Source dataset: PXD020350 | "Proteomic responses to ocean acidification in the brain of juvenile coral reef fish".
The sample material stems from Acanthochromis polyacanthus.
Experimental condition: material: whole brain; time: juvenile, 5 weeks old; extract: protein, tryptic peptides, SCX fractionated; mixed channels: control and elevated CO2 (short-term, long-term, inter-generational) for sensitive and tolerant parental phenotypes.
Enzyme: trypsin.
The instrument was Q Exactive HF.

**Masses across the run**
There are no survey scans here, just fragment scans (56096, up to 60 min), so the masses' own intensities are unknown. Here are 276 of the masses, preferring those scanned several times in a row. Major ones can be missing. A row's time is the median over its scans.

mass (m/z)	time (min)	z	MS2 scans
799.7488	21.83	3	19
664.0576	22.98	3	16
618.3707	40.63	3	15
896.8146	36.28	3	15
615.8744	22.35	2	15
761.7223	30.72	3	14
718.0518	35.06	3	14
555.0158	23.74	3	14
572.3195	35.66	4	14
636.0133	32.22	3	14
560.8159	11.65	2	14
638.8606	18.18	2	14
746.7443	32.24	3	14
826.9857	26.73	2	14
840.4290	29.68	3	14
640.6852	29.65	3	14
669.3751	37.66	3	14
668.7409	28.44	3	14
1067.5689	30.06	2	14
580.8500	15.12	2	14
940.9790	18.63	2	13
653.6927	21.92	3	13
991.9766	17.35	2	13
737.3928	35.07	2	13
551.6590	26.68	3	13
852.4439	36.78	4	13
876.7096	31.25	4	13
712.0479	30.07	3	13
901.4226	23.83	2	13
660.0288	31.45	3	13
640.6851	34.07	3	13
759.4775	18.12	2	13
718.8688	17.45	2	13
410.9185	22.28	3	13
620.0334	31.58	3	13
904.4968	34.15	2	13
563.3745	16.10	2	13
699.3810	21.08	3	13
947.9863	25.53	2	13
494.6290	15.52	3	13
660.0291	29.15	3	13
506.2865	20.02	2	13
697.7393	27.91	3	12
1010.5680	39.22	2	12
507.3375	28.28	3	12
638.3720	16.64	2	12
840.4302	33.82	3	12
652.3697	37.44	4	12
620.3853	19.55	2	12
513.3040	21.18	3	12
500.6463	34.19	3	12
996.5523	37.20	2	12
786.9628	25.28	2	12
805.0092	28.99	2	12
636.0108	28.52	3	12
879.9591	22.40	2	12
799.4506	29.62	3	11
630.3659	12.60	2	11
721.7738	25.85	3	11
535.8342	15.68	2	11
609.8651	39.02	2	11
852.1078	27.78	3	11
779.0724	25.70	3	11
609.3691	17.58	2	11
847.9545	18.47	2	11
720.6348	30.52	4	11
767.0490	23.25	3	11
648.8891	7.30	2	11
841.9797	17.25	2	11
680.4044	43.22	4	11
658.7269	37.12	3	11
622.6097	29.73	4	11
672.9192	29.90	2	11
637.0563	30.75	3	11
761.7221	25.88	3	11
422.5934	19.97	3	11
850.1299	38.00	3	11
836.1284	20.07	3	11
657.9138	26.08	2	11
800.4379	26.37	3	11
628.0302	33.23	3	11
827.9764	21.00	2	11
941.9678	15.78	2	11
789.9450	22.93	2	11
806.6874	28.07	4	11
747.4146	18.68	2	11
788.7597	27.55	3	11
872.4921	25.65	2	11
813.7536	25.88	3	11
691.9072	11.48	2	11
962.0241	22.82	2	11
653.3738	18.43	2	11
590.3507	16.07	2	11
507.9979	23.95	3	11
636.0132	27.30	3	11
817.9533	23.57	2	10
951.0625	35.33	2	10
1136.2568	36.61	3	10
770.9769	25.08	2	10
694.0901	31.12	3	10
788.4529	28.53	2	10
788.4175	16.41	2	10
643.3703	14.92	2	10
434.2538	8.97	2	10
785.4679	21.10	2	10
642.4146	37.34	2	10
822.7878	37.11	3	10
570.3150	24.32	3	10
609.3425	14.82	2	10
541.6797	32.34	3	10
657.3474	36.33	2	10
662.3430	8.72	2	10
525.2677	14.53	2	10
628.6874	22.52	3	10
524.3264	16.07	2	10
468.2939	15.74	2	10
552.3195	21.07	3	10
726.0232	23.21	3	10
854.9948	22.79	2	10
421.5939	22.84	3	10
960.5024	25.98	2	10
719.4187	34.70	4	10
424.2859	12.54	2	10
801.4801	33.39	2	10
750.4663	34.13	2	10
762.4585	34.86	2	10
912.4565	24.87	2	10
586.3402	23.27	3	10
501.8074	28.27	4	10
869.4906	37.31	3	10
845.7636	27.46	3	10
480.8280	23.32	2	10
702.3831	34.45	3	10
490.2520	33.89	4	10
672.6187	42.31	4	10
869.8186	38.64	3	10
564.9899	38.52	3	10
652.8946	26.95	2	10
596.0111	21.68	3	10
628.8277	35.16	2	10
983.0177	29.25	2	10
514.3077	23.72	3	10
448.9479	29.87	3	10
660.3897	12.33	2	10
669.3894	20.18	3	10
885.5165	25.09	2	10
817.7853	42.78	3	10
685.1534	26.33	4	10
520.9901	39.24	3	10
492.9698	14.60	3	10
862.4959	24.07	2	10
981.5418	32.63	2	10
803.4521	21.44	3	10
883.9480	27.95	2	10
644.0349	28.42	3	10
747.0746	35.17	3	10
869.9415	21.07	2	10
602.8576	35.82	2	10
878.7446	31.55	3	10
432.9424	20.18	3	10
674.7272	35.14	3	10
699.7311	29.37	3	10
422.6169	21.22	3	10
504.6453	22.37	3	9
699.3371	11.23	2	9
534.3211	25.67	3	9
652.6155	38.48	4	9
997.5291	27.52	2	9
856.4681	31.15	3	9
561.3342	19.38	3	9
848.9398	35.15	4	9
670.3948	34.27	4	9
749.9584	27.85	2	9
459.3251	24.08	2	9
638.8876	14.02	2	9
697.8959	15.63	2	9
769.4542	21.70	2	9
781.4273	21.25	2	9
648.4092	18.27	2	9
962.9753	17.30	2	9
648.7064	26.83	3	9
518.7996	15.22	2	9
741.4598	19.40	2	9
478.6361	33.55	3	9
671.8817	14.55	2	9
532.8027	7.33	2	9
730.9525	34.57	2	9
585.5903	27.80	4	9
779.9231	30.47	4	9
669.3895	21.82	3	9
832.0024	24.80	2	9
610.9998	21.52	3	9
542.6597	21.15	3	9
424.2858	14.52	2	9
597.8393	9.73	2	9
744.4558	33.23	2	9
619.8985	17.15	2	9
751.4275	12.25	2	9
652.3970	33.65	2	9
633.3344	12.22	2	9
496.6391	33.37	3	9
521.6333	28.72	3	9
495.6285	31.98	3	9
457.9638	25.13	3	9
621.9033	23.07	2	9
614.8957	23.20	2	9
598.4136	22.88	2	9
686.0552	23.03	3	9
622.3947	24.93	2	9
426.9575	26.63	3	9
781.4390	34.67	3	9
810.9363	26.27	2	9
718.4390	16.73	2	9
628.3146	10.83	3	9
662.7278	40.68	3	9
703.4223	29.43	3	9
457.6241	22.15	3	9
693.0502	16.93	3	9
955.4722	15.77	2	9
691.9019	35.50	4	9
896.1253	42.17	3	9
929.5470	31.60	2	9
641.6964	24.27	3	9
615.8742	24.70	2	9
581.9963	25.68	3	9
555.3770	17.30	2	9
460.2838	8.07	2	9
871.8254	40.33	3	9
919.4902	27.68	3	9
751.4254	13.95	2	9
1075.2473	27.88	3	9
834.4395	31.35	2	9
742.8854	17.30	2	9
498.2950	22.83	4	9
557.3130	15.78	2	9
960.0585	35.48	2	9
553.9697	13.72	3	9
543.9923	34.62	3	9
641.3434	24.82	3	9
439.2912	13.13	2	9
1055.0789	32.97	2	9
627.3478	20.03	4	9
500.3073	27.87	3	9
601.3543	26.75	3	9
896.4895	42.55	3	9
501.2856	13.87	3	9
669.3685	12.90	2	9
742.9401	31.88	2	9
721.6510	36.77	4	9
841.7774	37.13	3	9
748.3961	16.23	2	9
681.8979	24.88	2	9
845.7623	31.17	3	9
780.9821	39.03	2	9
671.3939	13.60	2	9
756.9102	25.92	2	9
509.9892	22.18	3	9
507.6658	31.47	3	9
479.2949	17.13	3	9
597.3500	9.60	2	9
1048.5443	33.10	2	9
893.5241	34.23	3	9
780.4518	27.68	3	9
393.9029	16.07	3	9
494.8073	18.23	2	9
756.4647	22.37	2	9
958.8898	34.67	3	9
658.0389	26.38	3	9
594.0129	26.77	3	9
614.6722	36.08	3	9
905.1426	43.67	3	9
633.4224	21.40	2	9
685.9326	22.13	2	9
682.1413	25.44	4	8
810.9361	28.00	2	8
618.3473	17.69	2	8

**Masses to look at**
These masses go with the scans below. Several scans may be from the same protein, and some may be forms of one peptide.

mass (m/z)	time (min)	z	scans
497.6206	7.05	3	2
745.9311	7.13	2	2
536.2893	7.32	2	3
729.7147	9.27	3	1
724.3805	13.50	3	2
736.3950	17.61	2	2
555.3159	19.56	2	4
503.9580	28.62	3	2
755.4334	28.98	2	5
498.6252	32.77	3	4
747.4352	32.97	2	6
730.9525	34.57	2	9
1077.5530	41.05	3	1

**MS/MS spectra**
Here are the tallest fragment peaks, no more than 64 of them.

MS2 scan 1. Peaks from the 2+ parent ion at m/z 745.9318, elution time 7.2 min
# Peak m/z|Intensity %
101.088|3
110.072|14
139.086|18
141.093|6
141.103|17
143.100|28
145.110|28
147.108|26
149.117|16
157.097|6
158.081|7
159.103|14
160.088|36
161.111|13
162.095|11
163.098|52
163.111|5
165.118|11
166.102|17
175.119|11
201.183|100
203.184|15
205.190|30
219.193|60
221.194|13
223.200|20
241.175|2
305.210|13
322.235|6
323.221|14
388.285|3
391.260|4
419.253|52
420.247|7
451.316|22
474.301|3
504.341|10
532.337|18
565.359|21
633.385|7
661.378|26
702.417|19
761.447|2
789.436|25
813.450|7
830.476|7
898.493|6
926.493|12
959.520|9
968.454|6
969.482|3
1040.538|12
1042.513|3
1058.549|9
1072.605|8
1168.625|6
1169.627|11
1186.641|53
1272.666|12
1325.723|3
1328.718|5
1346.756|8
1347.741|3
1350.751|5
Marked peaks:
y1 +K[iTRAQ8plex]: 451.316
y2 +N: 565.359
y3 +H: 702.417
y4 +Q: 830.476
y5 +E: 959.520
y6 +L: 1072.605
b1 +[iTRAQ8plex]-N: 419.253
b2 +L: 532.337
b3 +E: 661.378
b4 +Q: 789.436
b5 +H: 926.493
b6 +N: 1040.538
y4-NH3: 813.450
a1: 391.260
a2: 504.341
a3: 633.385
a4: 761.447
imm(H): 110.072
cleaved tag: 305.210
Possible peptides:
1. [iTRAQ8plex]-NLEQHNK[iTRAQ8plex] - confident
Source protein: Internexin neuronal intermediate filament protein, alpha b (A0A3Q1F529)

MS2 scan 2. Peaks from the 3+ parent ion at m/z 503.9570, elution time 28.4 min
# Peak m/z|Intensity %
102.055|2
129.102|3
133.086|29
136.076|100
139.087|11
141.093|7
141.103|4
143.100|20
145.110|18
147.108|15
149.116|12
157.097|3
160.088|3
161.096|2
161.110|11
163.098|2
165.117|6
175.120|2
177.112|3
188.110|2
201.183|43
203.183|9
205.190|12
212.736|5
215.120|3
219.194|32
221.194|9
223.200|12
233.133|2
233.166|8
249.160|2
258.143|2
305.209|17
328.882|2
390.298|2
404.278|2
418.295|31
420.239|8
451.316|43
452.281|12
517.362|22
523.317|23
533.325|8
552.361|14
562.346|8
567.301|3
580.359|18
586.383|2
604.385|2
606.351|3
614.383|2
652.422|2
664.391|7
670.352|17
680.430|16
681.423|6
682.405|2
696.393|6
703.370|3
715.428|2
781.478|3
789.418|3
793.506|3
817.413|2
Marked peaks:
y1 +K[iTRAQ8plex]: 451.316
y2 +E: 580.359
b1 +[iTRAQ8plex]-F: 452.281
b2 +A: 523.317
b3 +M[Oxidation]: 670.352
b4 +F: 817.413
y2-H2O: 562.346
b3-CH4SO: 606.351
imm(E): 102.055
cleaved tag: 305.209
Possible peptides:
1. [iTRAQ8plex]-FAM[Oxidation]FIEK[iTRAQ8plex] - confident
Source protein: Internexin neuronal intermediate filament protein, alpha b (A0A3Q1F529)

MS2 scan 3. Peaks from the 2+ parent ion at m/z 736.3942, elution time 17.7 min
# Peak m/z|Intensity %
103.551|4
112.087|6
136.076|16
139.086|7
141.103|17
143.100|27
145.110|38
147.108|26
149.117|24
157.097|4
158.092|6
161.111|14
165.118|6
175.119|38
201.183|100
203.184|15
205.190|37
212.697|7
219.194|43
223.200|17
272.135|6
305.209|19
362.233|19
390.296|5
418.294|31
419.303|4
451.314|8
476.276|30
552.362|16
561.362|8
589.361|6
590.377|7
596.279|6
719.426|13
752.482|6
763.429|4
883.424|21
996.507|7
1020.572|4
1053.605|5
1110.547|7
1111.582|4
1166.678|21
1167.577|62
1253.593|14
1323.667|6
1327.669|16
Marked peaks:
y1 +R: 175.119
y5: 596.279
y8 +SSL: 883.424
y9 +I: 996.507
y10 +N: 1110.547
b1 +[iTRAQ8plex]-G: 362.233
b2 +N: 476.276
b3 +I: 589.361
b5 +SS: 763.429
b8 +LGS: 1020.572
y1-NH3: 158.092
y2-NH3: 272.135
a3: 561.362
imm(R-NH3): 112.087
imm(Y): 136.076
Possible peptides:
1. [iTRAQ8plex]-GNISSLGSYNR - confident
Source protein: Internexin neuronal intermediate filament protein, alpha b (A0A3Q1F529)
Probable second peptide in the scan: [iTRAQ8plex]-LTAETVTK[iTRAQ8plex], charge 2, m/z 735.95; its peaks: y1 451.314, y2 552.362, b3 590.377, b4 719.426, y4 752.482, y7 1053.605

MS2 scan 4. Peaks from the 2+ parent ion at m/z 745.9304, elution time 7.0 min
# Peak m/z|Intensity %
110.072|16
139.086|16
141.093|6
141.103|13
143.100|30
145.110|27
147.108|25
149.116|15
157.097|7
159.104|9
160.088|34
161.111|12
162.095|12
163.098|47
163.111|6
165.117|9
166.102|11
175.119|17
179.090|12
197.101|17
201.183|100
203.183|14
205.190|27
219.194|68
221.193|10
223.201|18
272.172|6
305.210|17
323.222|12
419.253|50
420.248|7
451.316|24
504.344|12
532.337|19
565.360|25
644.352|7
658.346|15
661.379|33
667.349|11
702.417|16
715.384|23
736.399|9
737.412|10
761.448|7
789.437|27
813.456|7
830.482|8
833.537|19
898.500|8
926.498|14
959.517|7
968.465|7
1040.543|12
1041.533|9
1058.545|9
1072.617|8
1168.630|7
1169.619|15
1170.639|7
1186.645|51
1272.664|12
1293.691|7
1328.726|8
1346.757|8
Same precursor as scan 1 and at about the same time. Shared peaks include that scan's b4, b5, b6, y1, y2, y3, y4 and y5.
Marked peaks:
y1 +K[iTRAQ8plex]: 451.316
y2 +N: 565.360
y3 +H: 702.417
y4 +Q: 830.482
y5 +E: 959.517
b1 +[iTRAQ8plex]-N: 419.253
b2 +L: 532.337
b3 +E: 661.379
b4 +Q: 789.437
b5 +H: 926.498
b6 +N: 1040.543
y4-NH3: 813.456
b3-NH3: 644.352
a2: 504.344
a5: 898.500
precursor-NH3++: 737.412
imm(H): 110.072
cleaved tag: 305.210
Possible peptides:
1. [iTRAQ8plex]-NLEQHNK[iTRAQ8plex] - confident
Source protein: Internexin neuronal intermediate filament protein, alpha b (A0A3Q1F529)

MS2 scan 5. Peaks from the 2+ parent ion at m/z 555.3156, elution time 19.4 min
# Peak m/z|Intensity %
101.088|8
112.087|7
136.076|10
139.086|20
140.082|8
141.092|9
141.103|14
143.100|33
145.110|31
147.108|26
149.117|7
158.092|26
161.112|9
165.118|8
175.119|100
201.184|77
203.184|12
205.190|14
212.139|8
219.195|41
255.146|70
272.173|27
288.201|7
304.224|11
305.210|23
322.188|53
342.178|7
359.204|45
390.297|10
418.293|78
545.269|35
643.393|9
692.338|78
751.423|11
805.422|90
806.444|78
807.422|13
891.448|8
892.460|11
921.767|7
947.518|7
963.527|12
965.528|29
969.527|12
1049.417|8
Marked peaks:
y1 +R: 175.119
y2 +P: 272.173
y3 +S: 359.204
y5 +GE: 545.269
y6 +F: 692.338
b1 +[iTRAQ8plex]-I: 418.293
y1-NH3: 158.092
y2-NH3: 255.146
y3-NH3: 342.178
imm(R-NH3): 112.087
Possible peptides:
1. [iTRAQ8plex]-IFGESPR - confident
Source protein: Internexin neuronal intermediate filament protein, alpha b (A0A3Q1F529)

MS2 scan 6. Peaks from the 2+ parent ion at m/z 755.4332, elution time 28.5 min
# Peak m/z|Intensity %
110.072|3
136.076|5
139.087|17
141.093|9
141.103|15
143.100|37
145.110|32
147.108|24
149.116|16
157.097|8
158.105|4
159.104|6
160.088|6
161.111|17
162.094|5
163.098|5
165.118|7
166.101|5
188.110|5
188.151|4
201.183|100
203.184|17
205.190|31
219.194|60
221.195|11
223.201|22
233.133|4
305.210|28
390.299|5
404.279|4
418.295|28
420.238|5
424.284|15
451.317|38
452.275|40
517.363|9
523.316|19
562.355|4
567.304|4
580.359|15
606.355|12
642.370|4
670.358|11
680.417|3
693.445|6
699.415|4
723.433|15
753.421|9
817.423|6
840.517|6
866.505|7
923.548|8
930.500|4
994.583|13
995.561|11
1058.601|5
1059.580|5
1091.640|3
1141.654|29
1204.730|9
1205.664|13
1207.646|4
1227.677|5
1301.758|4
The same neutral mass as scan 2, at another charge and at about the same time. The peaks in common include scan 2's b1, b2, b3, b4, y1 and y2.
Marked peaks:
y1 +K[iTRAQ8plex]: 451.317
y2 +E: 580.359
y3 +I: 693.445
y4 +F: 840.517
y6 +AM[Oxidation]: 1058.601
b1 +[iTRAQ8plex]-F: 452.275
b2 +A: 523.316
b3 +M[Oxidation]: 670.358
b4 +F: 817.423
b5 +I: 930.500
y2-H2O: 562.355
y5-CH4SO: 923.548
y6-CH4SO: 994.583
b3-CH4SO: 606.355
b4-CH4SO: 753.421
b5-CH4SO: 866.505
a1: 424.284
a3: 642.370
precursor-CH4SO++: 723.433
cleaved tag: 305.210
Possible peptides:
1. [iTRAQ8plex]-FAM[Oxidation]FIEK[iTRAQ8plex] - confident
Source protein: Internexin neuronal intermediate filament protein, alpha b (A0A3Q1F529)

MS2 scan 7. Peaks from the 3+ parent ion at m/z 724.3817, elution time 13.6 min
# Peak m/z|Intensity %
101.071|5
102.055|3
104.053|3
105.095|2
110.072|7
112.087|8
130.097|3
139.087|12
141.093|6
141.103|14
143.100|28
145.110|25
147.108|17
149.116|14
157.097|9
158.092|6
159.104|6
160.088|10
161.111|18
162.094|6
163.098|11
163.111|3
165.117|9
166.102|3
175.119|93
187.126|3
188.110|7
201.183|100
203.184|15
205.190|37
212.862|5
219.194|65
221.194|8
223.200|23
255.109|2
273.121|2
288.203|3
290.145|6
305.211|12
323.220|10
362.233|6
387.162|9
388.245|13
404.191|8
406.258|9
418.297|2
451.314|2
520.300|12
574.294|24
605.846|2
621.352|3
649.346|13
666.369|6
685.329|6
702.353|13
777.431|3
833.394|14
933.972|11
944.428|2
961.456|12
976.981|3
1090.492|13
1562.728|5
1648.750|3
Marked peaks:
y1 +R: 175.119
y2 +D: 290.145
y3 +N: 404.191
y5 +GL: 574.294
y6 +Q: 702.353
y7 +M: 833.394
y8 +Q: 961.456
y9 +E: 1090.492
b1 +[iTRAQ8plex]-T: 406.258
b2 +N: 520.300
b3 +E: 649.346
b5++ +K[iTRAQ8plex]E: 605.846
y1-NH3: 158.092
y2-NH3: 273.121
y3-NH3: 387.162
y6-NH3: 685.329
y8-NH3: 944.428
a3: 621.352
imm(Q): 101.071
imm(E): 102.055
imm(M): 104.053
imm(R-NH3): 112.087
cleaved tag: 305.211
Possible peptides:
1. [iTRAQ8plex]-TNEK[iTRAQ8plex]EQMQGLNDR - confident
Source protein: Internexin neuronal intermediate filament protein, alpha b (A0A3Q1F529)

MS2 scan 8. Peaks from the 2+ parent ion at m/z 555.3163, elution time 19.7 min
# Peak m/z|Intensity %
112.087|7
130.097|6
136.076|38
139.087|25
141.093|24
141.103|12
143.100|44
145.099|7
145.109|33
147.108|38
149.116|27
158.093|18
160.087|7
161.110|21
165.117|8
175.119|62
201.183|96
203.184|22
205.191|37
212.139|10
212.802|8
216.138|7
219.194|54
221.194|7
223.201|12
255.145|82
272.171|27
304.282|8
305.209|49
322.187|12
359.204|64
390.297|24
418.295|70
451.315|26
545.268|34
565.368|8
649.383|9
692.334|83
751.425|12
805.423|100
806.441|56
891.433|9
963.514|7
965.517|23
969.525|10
Same precursor as scan 5 and at about the same time. The peaks in common include that scan's b1, y1, y2, y3, y5 and y6.
Marked peaks:
y1 +R: 175.119
y2 +P: 272.171
y3 +S: 359.204
y5 +GE: 545.268
y6 +F: 692.334
b1 +[iTRAQ8plex]-I: 418.295
b2 +F: 565.368
b4 +GE: 751.425
y1-NH3: 158.093
y2-NH3: 255.145
a1: 390.297
imm(R-NH3): 112.087
Possible peptides:
1. [iTRAQ8plex]-IFGESPR - confident
Source protein: Internexin neuronal intermediate filament protein, alpha b (A0A3Q1F529)

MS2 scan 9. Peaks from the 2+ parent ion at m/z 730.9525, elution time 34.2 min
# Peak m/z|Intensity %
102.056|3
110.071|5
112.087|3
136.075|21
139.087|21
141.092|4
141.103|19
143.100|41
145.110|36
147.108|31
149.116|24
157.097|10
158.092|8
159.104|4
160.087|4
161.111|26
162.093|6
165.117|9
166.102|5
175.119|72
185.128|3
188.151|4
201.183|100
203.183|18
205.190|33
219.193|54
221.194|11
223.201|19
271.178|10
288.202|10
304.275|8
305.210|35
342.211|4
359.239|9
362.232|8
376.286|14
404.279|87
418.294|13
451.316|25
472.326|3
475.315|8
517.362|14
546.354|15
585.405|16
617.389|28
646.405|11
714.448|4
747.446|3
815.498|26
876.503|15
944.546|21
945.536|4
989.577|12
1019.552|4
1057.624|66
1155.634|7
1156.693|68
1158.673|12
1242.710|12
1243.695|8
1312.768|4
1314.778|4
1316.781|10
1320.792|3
Marked peaks:
y1 +R: 175.119
y2 +L: 288.202
y3 +A: 359.239
y4 +I: 472.326
y5 +L: 585.405
y6 +E: 714.448
y7 +T: 815.498
y8 +E: 944.546
y9 +L: 1057.624
b1 +[iTRAQ8plex]-V: 404.279
b2 +L: 517.362
b3 +E: 646.405
b4 +T: 747.446
b5 +E: 876.503
b6 +L: 989.577
y1-NH3: 158.092
y2-NH3: 271.178
y3-NH3: 342.211
a1: 376.286
imm(E): 102.056
imm(R-NH3): 112.087
cleaved tag: 305.210
Possible peptides:
1. [iTRAQ8plex]-VLETELIALR - confident
Source protein: Internexin neuronal intermediate filament protein, alpha b (A0A3Q1F529)

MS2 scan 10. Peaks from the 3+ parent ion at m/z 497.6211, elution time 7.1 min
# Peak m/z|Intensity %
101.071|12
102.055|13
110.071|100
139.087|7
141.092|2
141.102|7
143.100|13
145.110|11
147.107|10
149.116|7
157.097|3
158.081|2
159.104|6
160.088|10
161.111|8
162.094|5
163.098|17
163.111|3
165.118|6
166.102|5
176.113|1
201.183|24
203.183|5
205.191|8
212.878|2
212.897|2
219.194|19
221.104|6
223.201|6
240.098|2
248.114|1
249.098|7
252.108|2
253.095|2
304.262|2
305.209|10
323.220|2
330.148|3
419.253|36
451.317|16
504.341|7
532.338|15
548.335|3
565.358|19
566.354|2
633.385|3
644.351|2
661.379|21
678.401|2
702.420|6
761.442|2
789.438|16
The same neutral mass as scan 4, in a different charge state and at about the same time. Shared peaks include that scan's b1, b2, b3, b4, y1, y2 and y3.
Marked peaks:
y1 +K[iTRAQ8plex]: 451.317
y2 +N: 565.358
y3 +H: 702.420
b1 +[iTRAQ8plex]-N: 419.253
b2 +L: 532.338
b3 +E: 661.379
b4 +Q: 789.438
y2-NH3: 548.335
b3-NH3: 644.351
a2: 504.341
a3: 633.385
a4: 761.442
internal HN: 252.108
imm(Q): 101.071
imm(E): 102.055
imm(H): 110.071
cleaved tag: 305.209
Possible peptides:
1. [iTRAQ8plex]-NLEQHNK[iTRAQ8plex] - confident
Source protein: Internexin neuronal intermediate filament protein, alpha b (A0A3Q1F529)

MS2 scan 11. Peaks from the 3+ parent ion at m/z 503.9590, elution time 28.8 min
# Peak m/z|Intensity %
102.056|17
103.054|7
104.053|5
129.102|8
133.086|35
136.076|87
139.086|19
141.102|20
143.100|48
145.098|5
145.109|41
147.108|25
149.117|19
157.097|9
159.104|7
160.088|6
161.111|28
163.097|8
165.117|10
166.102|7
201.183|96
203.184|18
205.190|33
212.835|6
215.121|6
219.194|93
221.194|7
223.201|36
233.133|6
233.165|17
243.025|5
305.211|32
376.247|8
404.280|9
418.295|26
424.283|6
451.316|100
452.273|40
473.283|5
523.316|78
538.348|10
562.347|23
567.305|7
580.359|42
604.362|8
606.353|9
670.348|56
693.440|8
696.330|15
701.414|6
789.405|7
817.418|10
The same neutral mass as scan 6, in a different charge state and at about the same time. Shared peaks include that scan's b2, b3, b4, y1, y2 and y3.
Marked peaks:
y1 +K[iTRAQ8plex]: 451.316
y2 +E: 580.359
y3 +I: 693.440
b2 +[iTRAQ8plex]-FA: 523.316
b3 +M[Oxidation]: 670.348
b4 +F: 817.418
y2-H2O: 562.347
b3-CH4SO: 606.353
a1: 424.283
imm(E): 102.056
imm(M): 104.053
cleaved tag: 305.211
Possible peptides:
1. [iTRAQ8plex]-FAM[Oxidation]FIEK[iTRAQ8plex] - confident
Source protein: Internexin neuronal intermediate filament protein, alpha b (A0A3Q1F529)

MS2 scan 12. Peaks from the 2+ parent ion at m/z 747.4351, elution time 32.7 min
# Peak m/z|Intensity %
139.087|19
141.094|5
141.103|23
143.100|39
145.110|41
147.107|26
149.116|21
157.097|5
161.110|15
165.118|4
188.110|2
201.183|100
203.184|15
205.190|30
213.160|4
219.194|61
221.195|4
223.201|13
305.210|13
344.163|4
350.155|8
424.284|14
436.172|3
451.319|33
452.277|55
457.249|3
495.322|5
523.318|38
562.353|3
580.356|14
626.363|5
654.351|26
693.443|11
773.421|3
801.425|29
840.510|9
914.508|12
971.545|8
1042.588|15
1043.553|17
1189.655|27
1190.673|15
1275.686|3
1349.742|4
Relative to scan 2, the neutral mass is about 15.99 Da lighter. Recurring here: that scan's b1, b2, y1 and y2. Moved by the same mass: scan 2's b3 to 654.351, b4 to 801.425.
Marked peaks:
y1 +K[iTRAQ8plex]: 451.319
y2 +E: 580.356
y3 +I: 693.443
y4 +F: 840.510
y5 +M: 971.545
y6 +A: 1042.588
b1 +[iTRAQ8plex]-F: 452.277
b2 +A: 523.318
b3 +M: 654.351
b4 +F: 801.425
b5 +I: 914.508
b6 +E: 1043.553
y2-H2O: 562.353
a1: 424.284
a2: 495.322
a3: 626.363
cleaved tag: 305.210
Possible peptides:
1. [iTRAQ8plex]-FAMFIEK[iTRAQ8plex] - confident
Source protein: Internexin neuronal intermediate filament protein, alpha b (A0A3Q1F529)

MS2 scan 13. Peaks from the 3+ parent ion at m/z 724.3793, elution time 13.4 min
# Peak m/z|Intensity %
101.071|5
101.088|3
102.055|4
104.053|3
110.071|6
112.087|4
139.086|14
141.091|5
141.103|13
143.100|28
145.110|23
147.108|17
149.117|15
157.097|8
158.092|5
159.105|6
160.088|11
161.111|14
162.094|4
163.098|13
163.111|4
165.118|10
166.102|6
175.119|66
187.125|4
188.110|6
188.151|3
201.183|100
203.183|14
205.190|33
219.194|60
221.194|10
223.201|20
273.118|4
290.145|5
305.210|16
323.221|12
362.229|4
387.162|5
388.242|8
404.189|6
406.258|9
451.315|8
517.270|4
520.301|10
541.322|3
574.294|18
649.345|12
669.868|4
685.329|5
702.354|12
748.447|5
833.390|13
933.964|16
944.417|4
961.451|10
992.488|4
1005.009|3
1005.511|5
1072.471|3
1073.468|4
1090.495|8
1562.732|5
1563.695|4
The same precursor as scan 7 and at about the same time. The peaks in common include scan 7's y1, y2, y3, y5, y6, y7, y8 and y9.
Marked peaks:
y1 +R: 175.119
y2 +D: 290.145
y3 +N: 404.189
y4 +L: 517.270
y5 +G: 574.294
y6 +Q: 702.354
y7 +M: 833.390
y8 +Q: 961.451
y9 +E: 1090.495
b1 +[iTRAQ8plex]-T: 406.258
b2 +N: 520.301
b3 +E: 649.345
b4++ +K[iTRAQ8plex]: 541.322
b6++ +EQ: 669.868
y1-NH3: 158.092
y2-NH3: 273.118
y3-NH3: 387.162
y6-NH3: 685.329
y8-NH3: 944.417
y9-H2O: 1072.471
y9-NH3: 1073.468
imm(Q): 101.071
imm(E): 102.055
imm(M): 104.053
imm(R-NH3): 112.087
cleaved tag: 305.210
Possible peptides:
1. [iTRAQ8plex]-TNEK[iTRAQ8plex]EQMQGLNDR - confident
Source protein: Internexin neuronal intermediate filament protein, alpha b (A0A3Q1F529)

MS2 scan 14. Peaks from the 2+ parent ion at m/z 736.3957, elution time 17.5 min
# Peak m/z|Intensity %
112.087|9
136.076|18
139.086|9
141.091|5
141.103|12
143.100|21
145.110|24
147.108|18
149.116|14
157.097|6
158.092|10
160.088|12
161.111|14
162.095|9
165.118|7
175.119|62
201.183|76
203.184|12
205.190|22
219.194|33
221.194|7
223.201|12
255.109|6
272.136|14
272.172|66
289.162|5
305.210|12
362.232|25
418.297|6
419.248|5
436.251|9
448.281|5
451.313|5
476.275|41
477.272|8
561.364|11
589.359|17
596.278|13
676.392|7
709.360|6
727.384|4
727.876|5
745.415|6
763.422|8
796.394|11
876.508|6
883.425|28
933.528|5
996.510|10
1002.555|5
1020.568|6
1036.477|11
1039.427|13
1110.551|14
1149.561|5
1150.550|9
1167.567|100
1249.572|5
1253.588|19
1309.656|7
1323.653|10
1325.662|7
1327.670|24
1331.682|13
The same precursor as scan 3 and at about the same time. The peaks in common include scan 3's b3, b5, b8, y1, y5, y8, y9 and y10.
Marked peaks:
y1 +R: 175.119
y2 +N: 289.162
y5 +GSY: 596.278
y6 +L: 709.360
y7 +S: 796.394
y8 +S: 883.425
y9 +I: 996.510
y10 +N: 1110.551
b1 +[iTRAQ8plex]-G: 362.232
b2 +N: 476.275
b3 +I: 589.359
b4 +S: 676.392
b5 +S: 763.422
b6 +L: 876.508
b7 +G: 933.528
b8 +S: 1020.568
y1-NH3: 158.092
y2-NH3: 272.136
b5-H2O: 745.415
b8-H2O: 1002.555
a2: 448.281
a3: 561.364
precursor-H2O++: 727.384
precursor-NH3++: 727.876
imm(R-NH3): 112.087
imm(Y): 136.076
cleaved tag: 305.210
Possible peptides:
1. [iTRAQ8plex]-GNISSLGSYNR - confident
Source protein: Internexin neuronal intermediate filament protein, alpha b (A0A3Q1F529)

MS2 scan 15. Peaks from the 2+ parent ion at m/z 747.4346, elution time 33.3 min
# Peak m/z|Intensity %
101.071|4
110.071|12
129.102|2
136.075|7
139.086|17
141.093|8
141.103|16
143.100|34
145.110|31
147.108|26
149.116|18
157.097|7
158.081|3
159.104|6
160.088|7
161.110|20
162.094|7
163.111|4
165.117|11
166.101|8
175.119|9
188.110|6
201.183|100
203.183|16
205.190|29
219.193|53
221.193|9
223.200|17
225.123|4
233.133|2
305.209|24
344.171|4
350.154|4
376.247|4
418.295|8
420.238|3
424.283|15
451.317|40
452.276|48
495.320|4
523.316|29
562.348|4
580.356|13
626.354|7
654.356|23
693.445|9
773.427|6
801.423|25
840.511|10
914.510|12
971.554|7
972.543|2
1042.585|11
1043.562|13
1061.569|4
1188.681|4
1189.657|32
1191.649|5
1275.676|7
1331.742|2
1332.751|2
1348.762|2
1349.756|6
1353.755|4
The same precursor as scan 12. The peaks in common include scan 12's b5, b6, y1, y2, y3, y4, y5 and y6.
Marked peaks:
y1 +K[iTRAQ8plex]: 451.317
y2 +E: 580.356
y3 +I: 693.445
y4 +F: 840.511
y5 +M: 971.554
y6 +A: 1042.585
b1 +[iTRAQ8plex]-F: 452.276
b2 +A: 523.316
b3 +M: 654.356
b4 +F: 801.423
b5 +I: 914.510
b6 +E: 1043.562
y2-H2O: 562.348
a1: 424.283
a2: 495.320
a3: 626.354
a4: 773.427
internal AMF: 350.154
cleaved tag: 305.209
Possible peptides:
1. [iTRAQ8plex]-FAMFIEK[iTRAQ8plex] - confident
Source protein: Internexin neuronal intermediate filament protein, alpha b (A0A3Q1F529)

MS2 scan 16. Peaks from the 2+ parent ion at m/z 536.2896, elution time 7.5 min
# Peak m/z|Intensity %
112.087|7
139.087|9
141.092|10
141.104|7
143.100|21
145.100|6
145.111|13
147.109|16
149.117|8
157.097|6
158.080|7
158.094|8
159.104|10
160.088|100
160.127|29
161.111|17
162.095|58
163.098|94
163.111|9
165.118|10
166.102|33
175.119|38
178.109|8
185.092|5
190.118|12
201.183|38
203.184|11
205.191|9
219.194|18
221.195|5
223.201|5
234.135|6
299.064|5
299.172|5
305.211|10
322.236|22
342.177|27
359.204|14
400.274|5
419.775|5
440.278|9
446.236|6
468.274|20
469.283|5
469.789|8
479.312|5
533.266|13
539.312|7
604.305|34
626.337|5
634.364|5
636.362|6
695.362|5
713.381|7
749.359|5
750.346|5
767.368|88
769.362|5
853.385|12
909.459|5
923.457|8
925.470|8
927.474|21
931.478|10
Marked peaks:
y1 +R: 175.119
y3 +PS: 359.204
y4 +S: 446.236
y5 +S: 533.266
y6 +A: 604.305
b1 +[iTRAQ8plex]-Y: 468.274
b2 +A: 539.312
b3 +S: 626.337
b4 +S: 713.381
y1-NH3: 158.094
y3-NH3: 342.177
b4-H2O: 695.362
a1: 440.278
imm(R-NH3): 112.087
cleaved tag: 305.211
Possible peptides:
1. [iTRAQ8plex]-YASSPSR - confident
Source protein: Internexin neuronal intermediate filament protein, alpha b (A0A3Q1F529)

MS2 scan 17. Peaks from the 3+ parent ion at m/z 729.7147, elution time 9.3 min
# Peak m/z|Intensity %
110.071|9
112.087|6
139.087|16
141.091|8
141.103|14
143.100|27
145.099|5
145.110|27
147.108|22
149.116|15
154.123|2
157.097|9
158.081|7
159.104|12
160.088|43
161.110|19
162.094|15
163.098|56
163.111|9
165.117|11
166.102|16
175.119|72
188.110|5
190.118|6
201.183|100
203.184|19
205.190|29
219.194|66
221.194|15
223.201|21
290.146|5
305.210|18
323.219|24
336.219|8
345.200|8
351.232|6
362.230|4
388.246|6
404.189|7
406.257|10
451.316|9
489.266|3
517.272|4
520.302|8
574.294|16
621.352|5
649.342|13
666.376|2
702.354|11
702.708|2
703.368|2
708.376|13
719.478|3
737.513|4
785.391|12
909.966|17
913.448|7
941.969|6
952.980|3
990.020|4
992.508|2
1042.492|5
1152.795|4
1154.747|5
Against scan 7, this peptide measures about 16.00 Da heavier. The peaks in common include scan 7's b1, b2, b3, y1, y2, y3, y5 and y6.
Marked peaks:
y1 +R: 175.119
y2 +D: 290.146
y3 +N: 404.189
y4 +L: 517.272
y5 +G: 574.294
y6 +Q: 702.354
b1 +[iTRAQ8plex]-T: 406.257
b2 +N: 520.302
b3 +E: 649.342
y7-CH4SO: 785.391
y8-CH4SO: 913.448
y9-CH4SO: 1042.492
a3: 621.352
imm(R-NH3): 112.087
Possible peptides:
1. [iTRAQ8plex]-TNEK[iTRAQ8plex]EQM[Oxidation]QGLNDR - confident
Source protein: Internexin neuronal intermediate filament protein, alpha b (A0A3Q1F529)

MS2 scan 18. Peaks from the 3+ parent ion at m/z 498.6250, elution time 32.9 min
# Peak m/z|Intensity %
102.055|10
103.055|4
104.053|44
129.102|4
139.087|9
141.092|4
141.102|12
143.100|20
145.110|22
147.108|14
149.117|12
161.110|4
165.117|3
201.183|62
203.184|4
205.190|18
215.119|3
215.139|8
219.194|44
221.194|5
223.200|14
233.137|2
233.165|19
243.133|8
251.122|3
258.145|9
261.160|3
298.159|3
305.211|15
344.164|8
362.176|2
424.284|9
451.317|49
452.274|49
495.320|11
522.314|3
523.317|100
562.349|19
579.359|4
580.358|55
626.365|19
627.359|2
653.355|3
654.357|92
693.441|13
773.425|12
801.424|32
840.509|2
Same neutral mass as scan 15, at another charge and at about the same time. The peaks in common include that scan's b1, b2, b3, b4, y1, y2, y3 and y4.
Marked peaks:
y1 +K[iTRAQ8plex]: 451.317
y2 +E: 580.358
y3 +I: 693.441
y4 +F: 840.509
b1 +[iTRAQ8plex]-F: 452.274
b2 +A: 523.317
b3 +M: 654.357
b4 +F: 801.424
y2-H2O: 562.349
a1: 424.284
a2: 495.320
a3: 626.365
a4: 773.425
internal IE-CO: 215.139
internal FI-CO: 233.165
internal IE: 243.133
internal FI: 261.160
imm(E): 102.055
imm(M): 104.053
cleaved tag: 305.211
Possible peptides:
1. [iTRAQ8plex]-FAMFIEK[iTRAQ8plex] - confident
Source protein: Internexin neuronal intermediate filament protein, alpha b (A0A3Q1F529)

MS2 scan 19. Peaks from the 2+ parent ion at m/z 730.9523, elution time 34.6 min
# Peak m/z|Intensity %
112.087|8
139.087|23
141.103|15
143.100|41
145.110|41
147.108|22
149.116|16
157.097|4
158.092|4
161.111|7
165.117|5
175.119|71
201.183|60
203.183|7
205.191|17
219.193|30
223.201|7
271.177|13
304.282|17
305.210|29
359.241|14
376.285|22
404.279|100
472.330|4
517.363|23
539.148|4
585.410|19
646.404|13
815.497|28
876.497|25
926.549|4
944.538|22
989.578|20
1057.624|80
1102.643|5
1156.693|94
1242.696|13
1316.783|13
Same precursor as scan 9 and at about the same time. Recurring here: scan 9's b6, y1, y3, y4, y5, y7, y8 and y9.
Marked peaks:
y1 +R: 175.119
y3 +AL: 359.241
y4 +I: 472.330
y5 +L: 585.410
y7 +TE: 815.497
y8 +E: 944.538
y9 +L: 1057.624
b1 +[iTRAQ8plex]-V: 404.279
b2 +L: 517.363
b3 +E: 646.404
b5 +TE: 876.497
b6 +L: 989.578
y1-NH3: 158.092
y2-NH3: 271.177
a1: 376.285
imm(R-NH3): 112.087
cleaved tag: 305.210
Possible peptides:
1. [iTRAQ8plex]-VLETELIALR - confident
Source protein: Internexin neuronal intermediate filament protein, alpha b (A0A3Q1F529)

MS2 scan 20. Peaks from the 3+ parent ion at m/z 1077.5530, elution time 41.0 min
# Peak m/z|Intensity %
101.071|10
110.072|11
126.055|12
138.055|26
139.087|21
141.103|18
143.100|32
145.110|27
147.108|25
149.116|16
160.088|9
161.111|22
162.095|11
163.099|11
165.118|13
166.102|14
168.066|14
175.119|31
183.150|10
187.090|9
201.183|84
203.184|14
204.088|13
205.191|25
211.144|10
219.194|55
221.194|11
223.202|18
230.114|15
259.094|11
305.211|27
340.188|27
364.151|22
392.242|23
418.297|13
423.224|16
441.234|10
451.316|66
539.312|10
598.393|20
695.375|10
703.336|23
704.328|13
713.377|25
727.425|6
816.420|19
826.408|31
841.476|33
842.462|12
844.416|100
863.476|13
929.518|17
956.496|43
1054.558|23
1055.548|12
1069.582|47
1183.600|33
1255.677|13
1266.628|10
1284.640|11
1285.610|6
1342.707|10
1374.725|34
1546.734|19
Marked peaks:
y1 +K[iTRAQ8plex]: 451.316
y2 +F: 598.393
y3 +E: 727.425
y4 +N: 841.476
y5 +N[Deamidated]: 956.496
y6 +L: 1069.582
y8 +SV: 1255.677
y9 +S: 1342.707
b1 +[iTRAQ8plex]-S: 392.242
b2 +F: 539.312
b4 +SS: 713.377
b5 +M: 844.416
b7 +PL: 1054.558
b8 +E: 1183.600
b9 +T: 1284.640
b11 +FD: 1546.734
b4-H2O: 695.375
b5-H2O: 826.408
b9-H2O: 1266.628
a5: 816.420
internal PLE: 340.188
internal TFD: 364.151
internal PLET: 441.234
imm(Q): 101.071
cleaved tag: 305.211
Possible peptides:
1. [iTRAQ8plex]-SFSSMPLETFDLTQSSVLN[Deamidated]NEFK[iTRAQ8plex] - possible
2. [iTRAQ8plex]-SFSSMPLETFDLTQSSVLNN[Deamidated]EFK[iTRAQ8plex] - possible
Positional isomers that this scan does not fully resolve.
Source protein: Internexin neuronal intermediate filament protein, alpha b (A0A3Q1F529)

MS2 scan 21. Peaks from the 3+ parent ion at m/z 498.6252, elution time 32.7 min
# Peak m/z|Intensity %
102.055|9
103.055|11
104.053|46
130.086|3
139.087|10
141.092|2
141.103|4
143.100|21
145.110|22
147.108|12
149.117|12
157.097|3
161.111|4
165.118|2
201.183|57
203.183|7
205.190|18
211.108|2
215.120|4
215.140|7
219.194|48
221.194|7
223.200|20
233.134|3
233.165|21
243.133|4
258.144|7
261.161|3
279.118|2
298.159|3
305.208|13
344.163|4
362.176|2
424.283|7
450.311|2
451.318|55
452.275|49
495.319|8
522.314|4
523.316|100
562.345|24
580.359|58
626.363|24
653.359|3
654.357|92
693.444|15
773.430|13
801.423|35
Same precursor as scan 18 and at about the same time. Recurring here: scan 18's b1, b2, b3, b4, y1, y2 and y3.
Marked peaks:
y1 +K[iTRAQ8plex]: 451.318
y2 +E: 580.359
y3 +I: 693.444
b1 +[iTRAQ8plex]-F: 452.275
b2 +A: 523.316
b3 +M: 654.357
b4 +F: 801.423
y2-H2O: 562.345
a1: 424.283
a2: 495.319
a3: 626.363
a4: 773.430
internal IE-CO: 215.140
internal FI-CO: 233.165
internal IE: 243.133
internal FI: 261.161
internal MF: 279.118
imm(E): 102.055
imm(M): 104.053
Possible peptides:
1. [iTRAQ8plex]-FAMFIEK[iTRAQ8plex] - confident
Source protein: Internexin neuronal intermediate filament protein, alpha b (A0A3Q1F529)

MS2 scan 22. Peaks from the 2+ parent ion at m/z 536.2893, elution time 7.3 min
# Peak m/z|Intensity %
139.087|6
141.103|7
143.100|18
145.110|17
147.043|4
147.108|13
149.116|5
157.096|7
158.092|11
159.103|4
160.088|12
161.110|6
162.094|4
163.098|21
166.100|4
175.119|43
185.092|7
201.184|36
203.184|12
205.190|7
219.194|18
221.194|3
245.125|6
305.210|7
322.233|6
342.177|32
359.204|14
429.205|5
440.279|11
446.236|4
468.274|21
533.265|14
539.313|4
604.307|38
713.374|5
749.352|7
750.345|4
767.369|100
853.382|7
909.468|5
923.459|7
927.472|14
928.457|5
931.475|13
Same precursor as scan 16 and at about the same time. Recurring here: that scan's b1, b2, b4, y1, y3, y4, y5 and y6.
Marked peaks:
y1 +R: 175.119
y3 +PS: 359.204
y4 +S: 446.236
y5 +S: 533.265
y6 +A: 604.307
b1 +[iTRAQ8plex]-Y: 468.274
b2 +A: 539.313
b4 +SS: 713.374
y1-NH3: 158.092
y2-NH3: 245.125
y3-NH3: 342.177
y4-NH3: 429.205
a1: 440.279
cleaved tag: 305.210
Possible peptides:
1. [iTRAQ8plex]-YASSPSR - confident
Source protein: Internexin neuronal intermediate filament protein, alpha b (A0A3Q1F529)

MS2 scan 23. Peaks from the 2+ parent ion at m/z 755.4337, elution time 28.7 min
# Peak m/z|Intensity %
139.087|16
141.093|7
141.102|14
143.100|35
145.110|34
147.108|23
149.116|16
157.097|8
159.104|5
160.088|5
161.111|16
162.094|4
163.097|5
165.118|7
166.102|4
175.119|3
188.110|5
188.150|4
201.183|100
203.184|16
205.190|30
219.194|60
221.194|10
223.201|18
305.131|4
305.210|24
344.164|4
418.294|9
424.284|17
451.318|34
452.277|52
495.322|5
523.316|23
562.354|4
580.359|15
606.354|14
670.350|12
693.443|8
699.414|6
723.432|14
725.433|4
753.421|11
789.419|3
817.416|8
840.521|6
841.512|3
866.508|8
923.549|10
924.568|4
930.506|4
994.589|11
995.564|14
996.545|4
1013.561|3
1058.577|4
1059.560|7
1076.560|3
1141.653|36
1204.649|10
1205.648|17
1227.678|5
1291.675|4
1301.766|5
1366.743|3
The same precursor as scan 6 and at about the same time. Recurring here: that scan's b3, b4, b5, y1, y2, y3, y4 and y6.
Marked peaks:
y1 +K[iTRAQ8plex]: 451.318
y2 +E: 580.359
y3 +I: 693.443
y4 +F: 840.521
y6 +AM[Oxidation]: 1058.577
b1 +[iTRAQ8plex]-F: 452.277
b2 +A: 523.316
b3 +M[Oxidation]: 670.350
b4 +F: 817.416
b5 +I: 930.506
b6 +E: 1059.560
y2-H2O: 562.354
y5-CH4SO: 923.549
y6-CH4SO: 994.589
b3-CH4SO: 606.354
b4-CH4SO: 753.421
b5-CH4SO: 866.508
a1: 424.284
a2: 495.322
a4: 789.419
precursor-CH4SO++: 723.432
cleaved tag: 305.210
Possible peptides:
1. [iTRAQ8plex]-FAM[Oxidation]FIEK[iTRAQ8plex] - confident
Source protein: Internexin neuronal intermediate filament protein, alpha b (A0A3Q1F529)

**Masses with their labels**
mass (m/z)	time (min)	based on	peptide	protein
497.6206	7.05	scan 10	[iTRAQ8plex]-NLEQHNK[iTRAQ8plex]	Internexin neuronal intermediate filament protein, alpha b (A0A3Q1F529)
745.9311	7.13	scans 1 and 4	[iTRAQ8plex]-NLEQHNK[iTRAQ8plex]	Internexin neuronal intermediate filament protein, alpha b (A0A3Q1F529)
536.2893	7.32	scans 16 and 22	[iTRAQ8plex]-YASSPSR	Internexin neuronal intermediate filament protein, alpha b (A0A3Q1F529)
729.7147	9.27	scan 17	[iTRAQ8plex]-TNEK[iTRAQ8plex]EQM[Oxidation]QGLNDR	Internexin neuronal intermediate filament protein, alpha b (A0A3Q1F529)
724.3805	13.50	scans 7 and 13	[iTRAQ8plex]-TNEK[iTRAQ8plex]EQMQGLNDR	Internexin neuronal intermediate filament protein, alpha b (A0A3Q1F529)
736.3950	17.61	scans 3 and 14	[iTRAQ8plex]-GNISSLGSYNR	Internexin neuronal intermediate filament protein, alpha b (A0A3Q1F529)
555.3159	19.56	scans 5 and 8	[iTRAQ8plex]-IFGESPR	Internexin neuronal intermediate filament protein, alpha b (A0A3Q1F529)
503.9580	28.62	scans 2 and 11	[iTRAQ8plex]-FAM[Oxidation]FIEK[iTRAQ8plex]	Internexin neuronal intermediate filament protein, alpha b (A0A3Q1F529)
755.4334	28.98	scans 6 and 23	[iTRAQ8plex]-FAM[Oxidation]FIEK[iTRAQ8plex]	Internexin neuronal intermediate filament protein, alpha b (A0A3Q1F529)
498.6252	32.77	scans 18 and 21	[iTRAQ8plex]-FAMFIEK[iTRAQ8plex]	Internexin neuronal intermediate filament protein, alpha b (A0A3Q1F529)
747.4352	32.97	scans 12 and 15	[iTRAQ8plex]-FAMFIEK[iTRAQ8plex]	Internexin neuronal intermediate filament protein, alpha b (A0A3Q1F529)
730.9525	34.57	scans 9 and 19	[iTRAQ8plex]-VLETELIALR	Internexin neuronal intermediate filament protein, alpha b (A0A3Q1F529)
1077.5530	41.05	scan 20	[iTRAQ8plex]-SFSSMPLETFDLTQSSVLN[Deamidated]NEFK[iTRAQ8plex] (site uncertain)	Internexin neuronal intermediate filament protein, alpha b (A0A3Q1F529)

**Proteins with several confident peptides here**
- Scans 1, 2, 3, 4, 5, 6, 7, 8, 9, 10, 11, 12, 13, 14, 15, 16, 17, 18, 19, 20, 21, 22 and 23: 8 peptides of Internexin neuronal intermediate filament protein, alpha b (A0A3Q1F529). These scans cover residues 16-29, 48-58, 63-85, 89-108 and 111-127 of its 482 residues.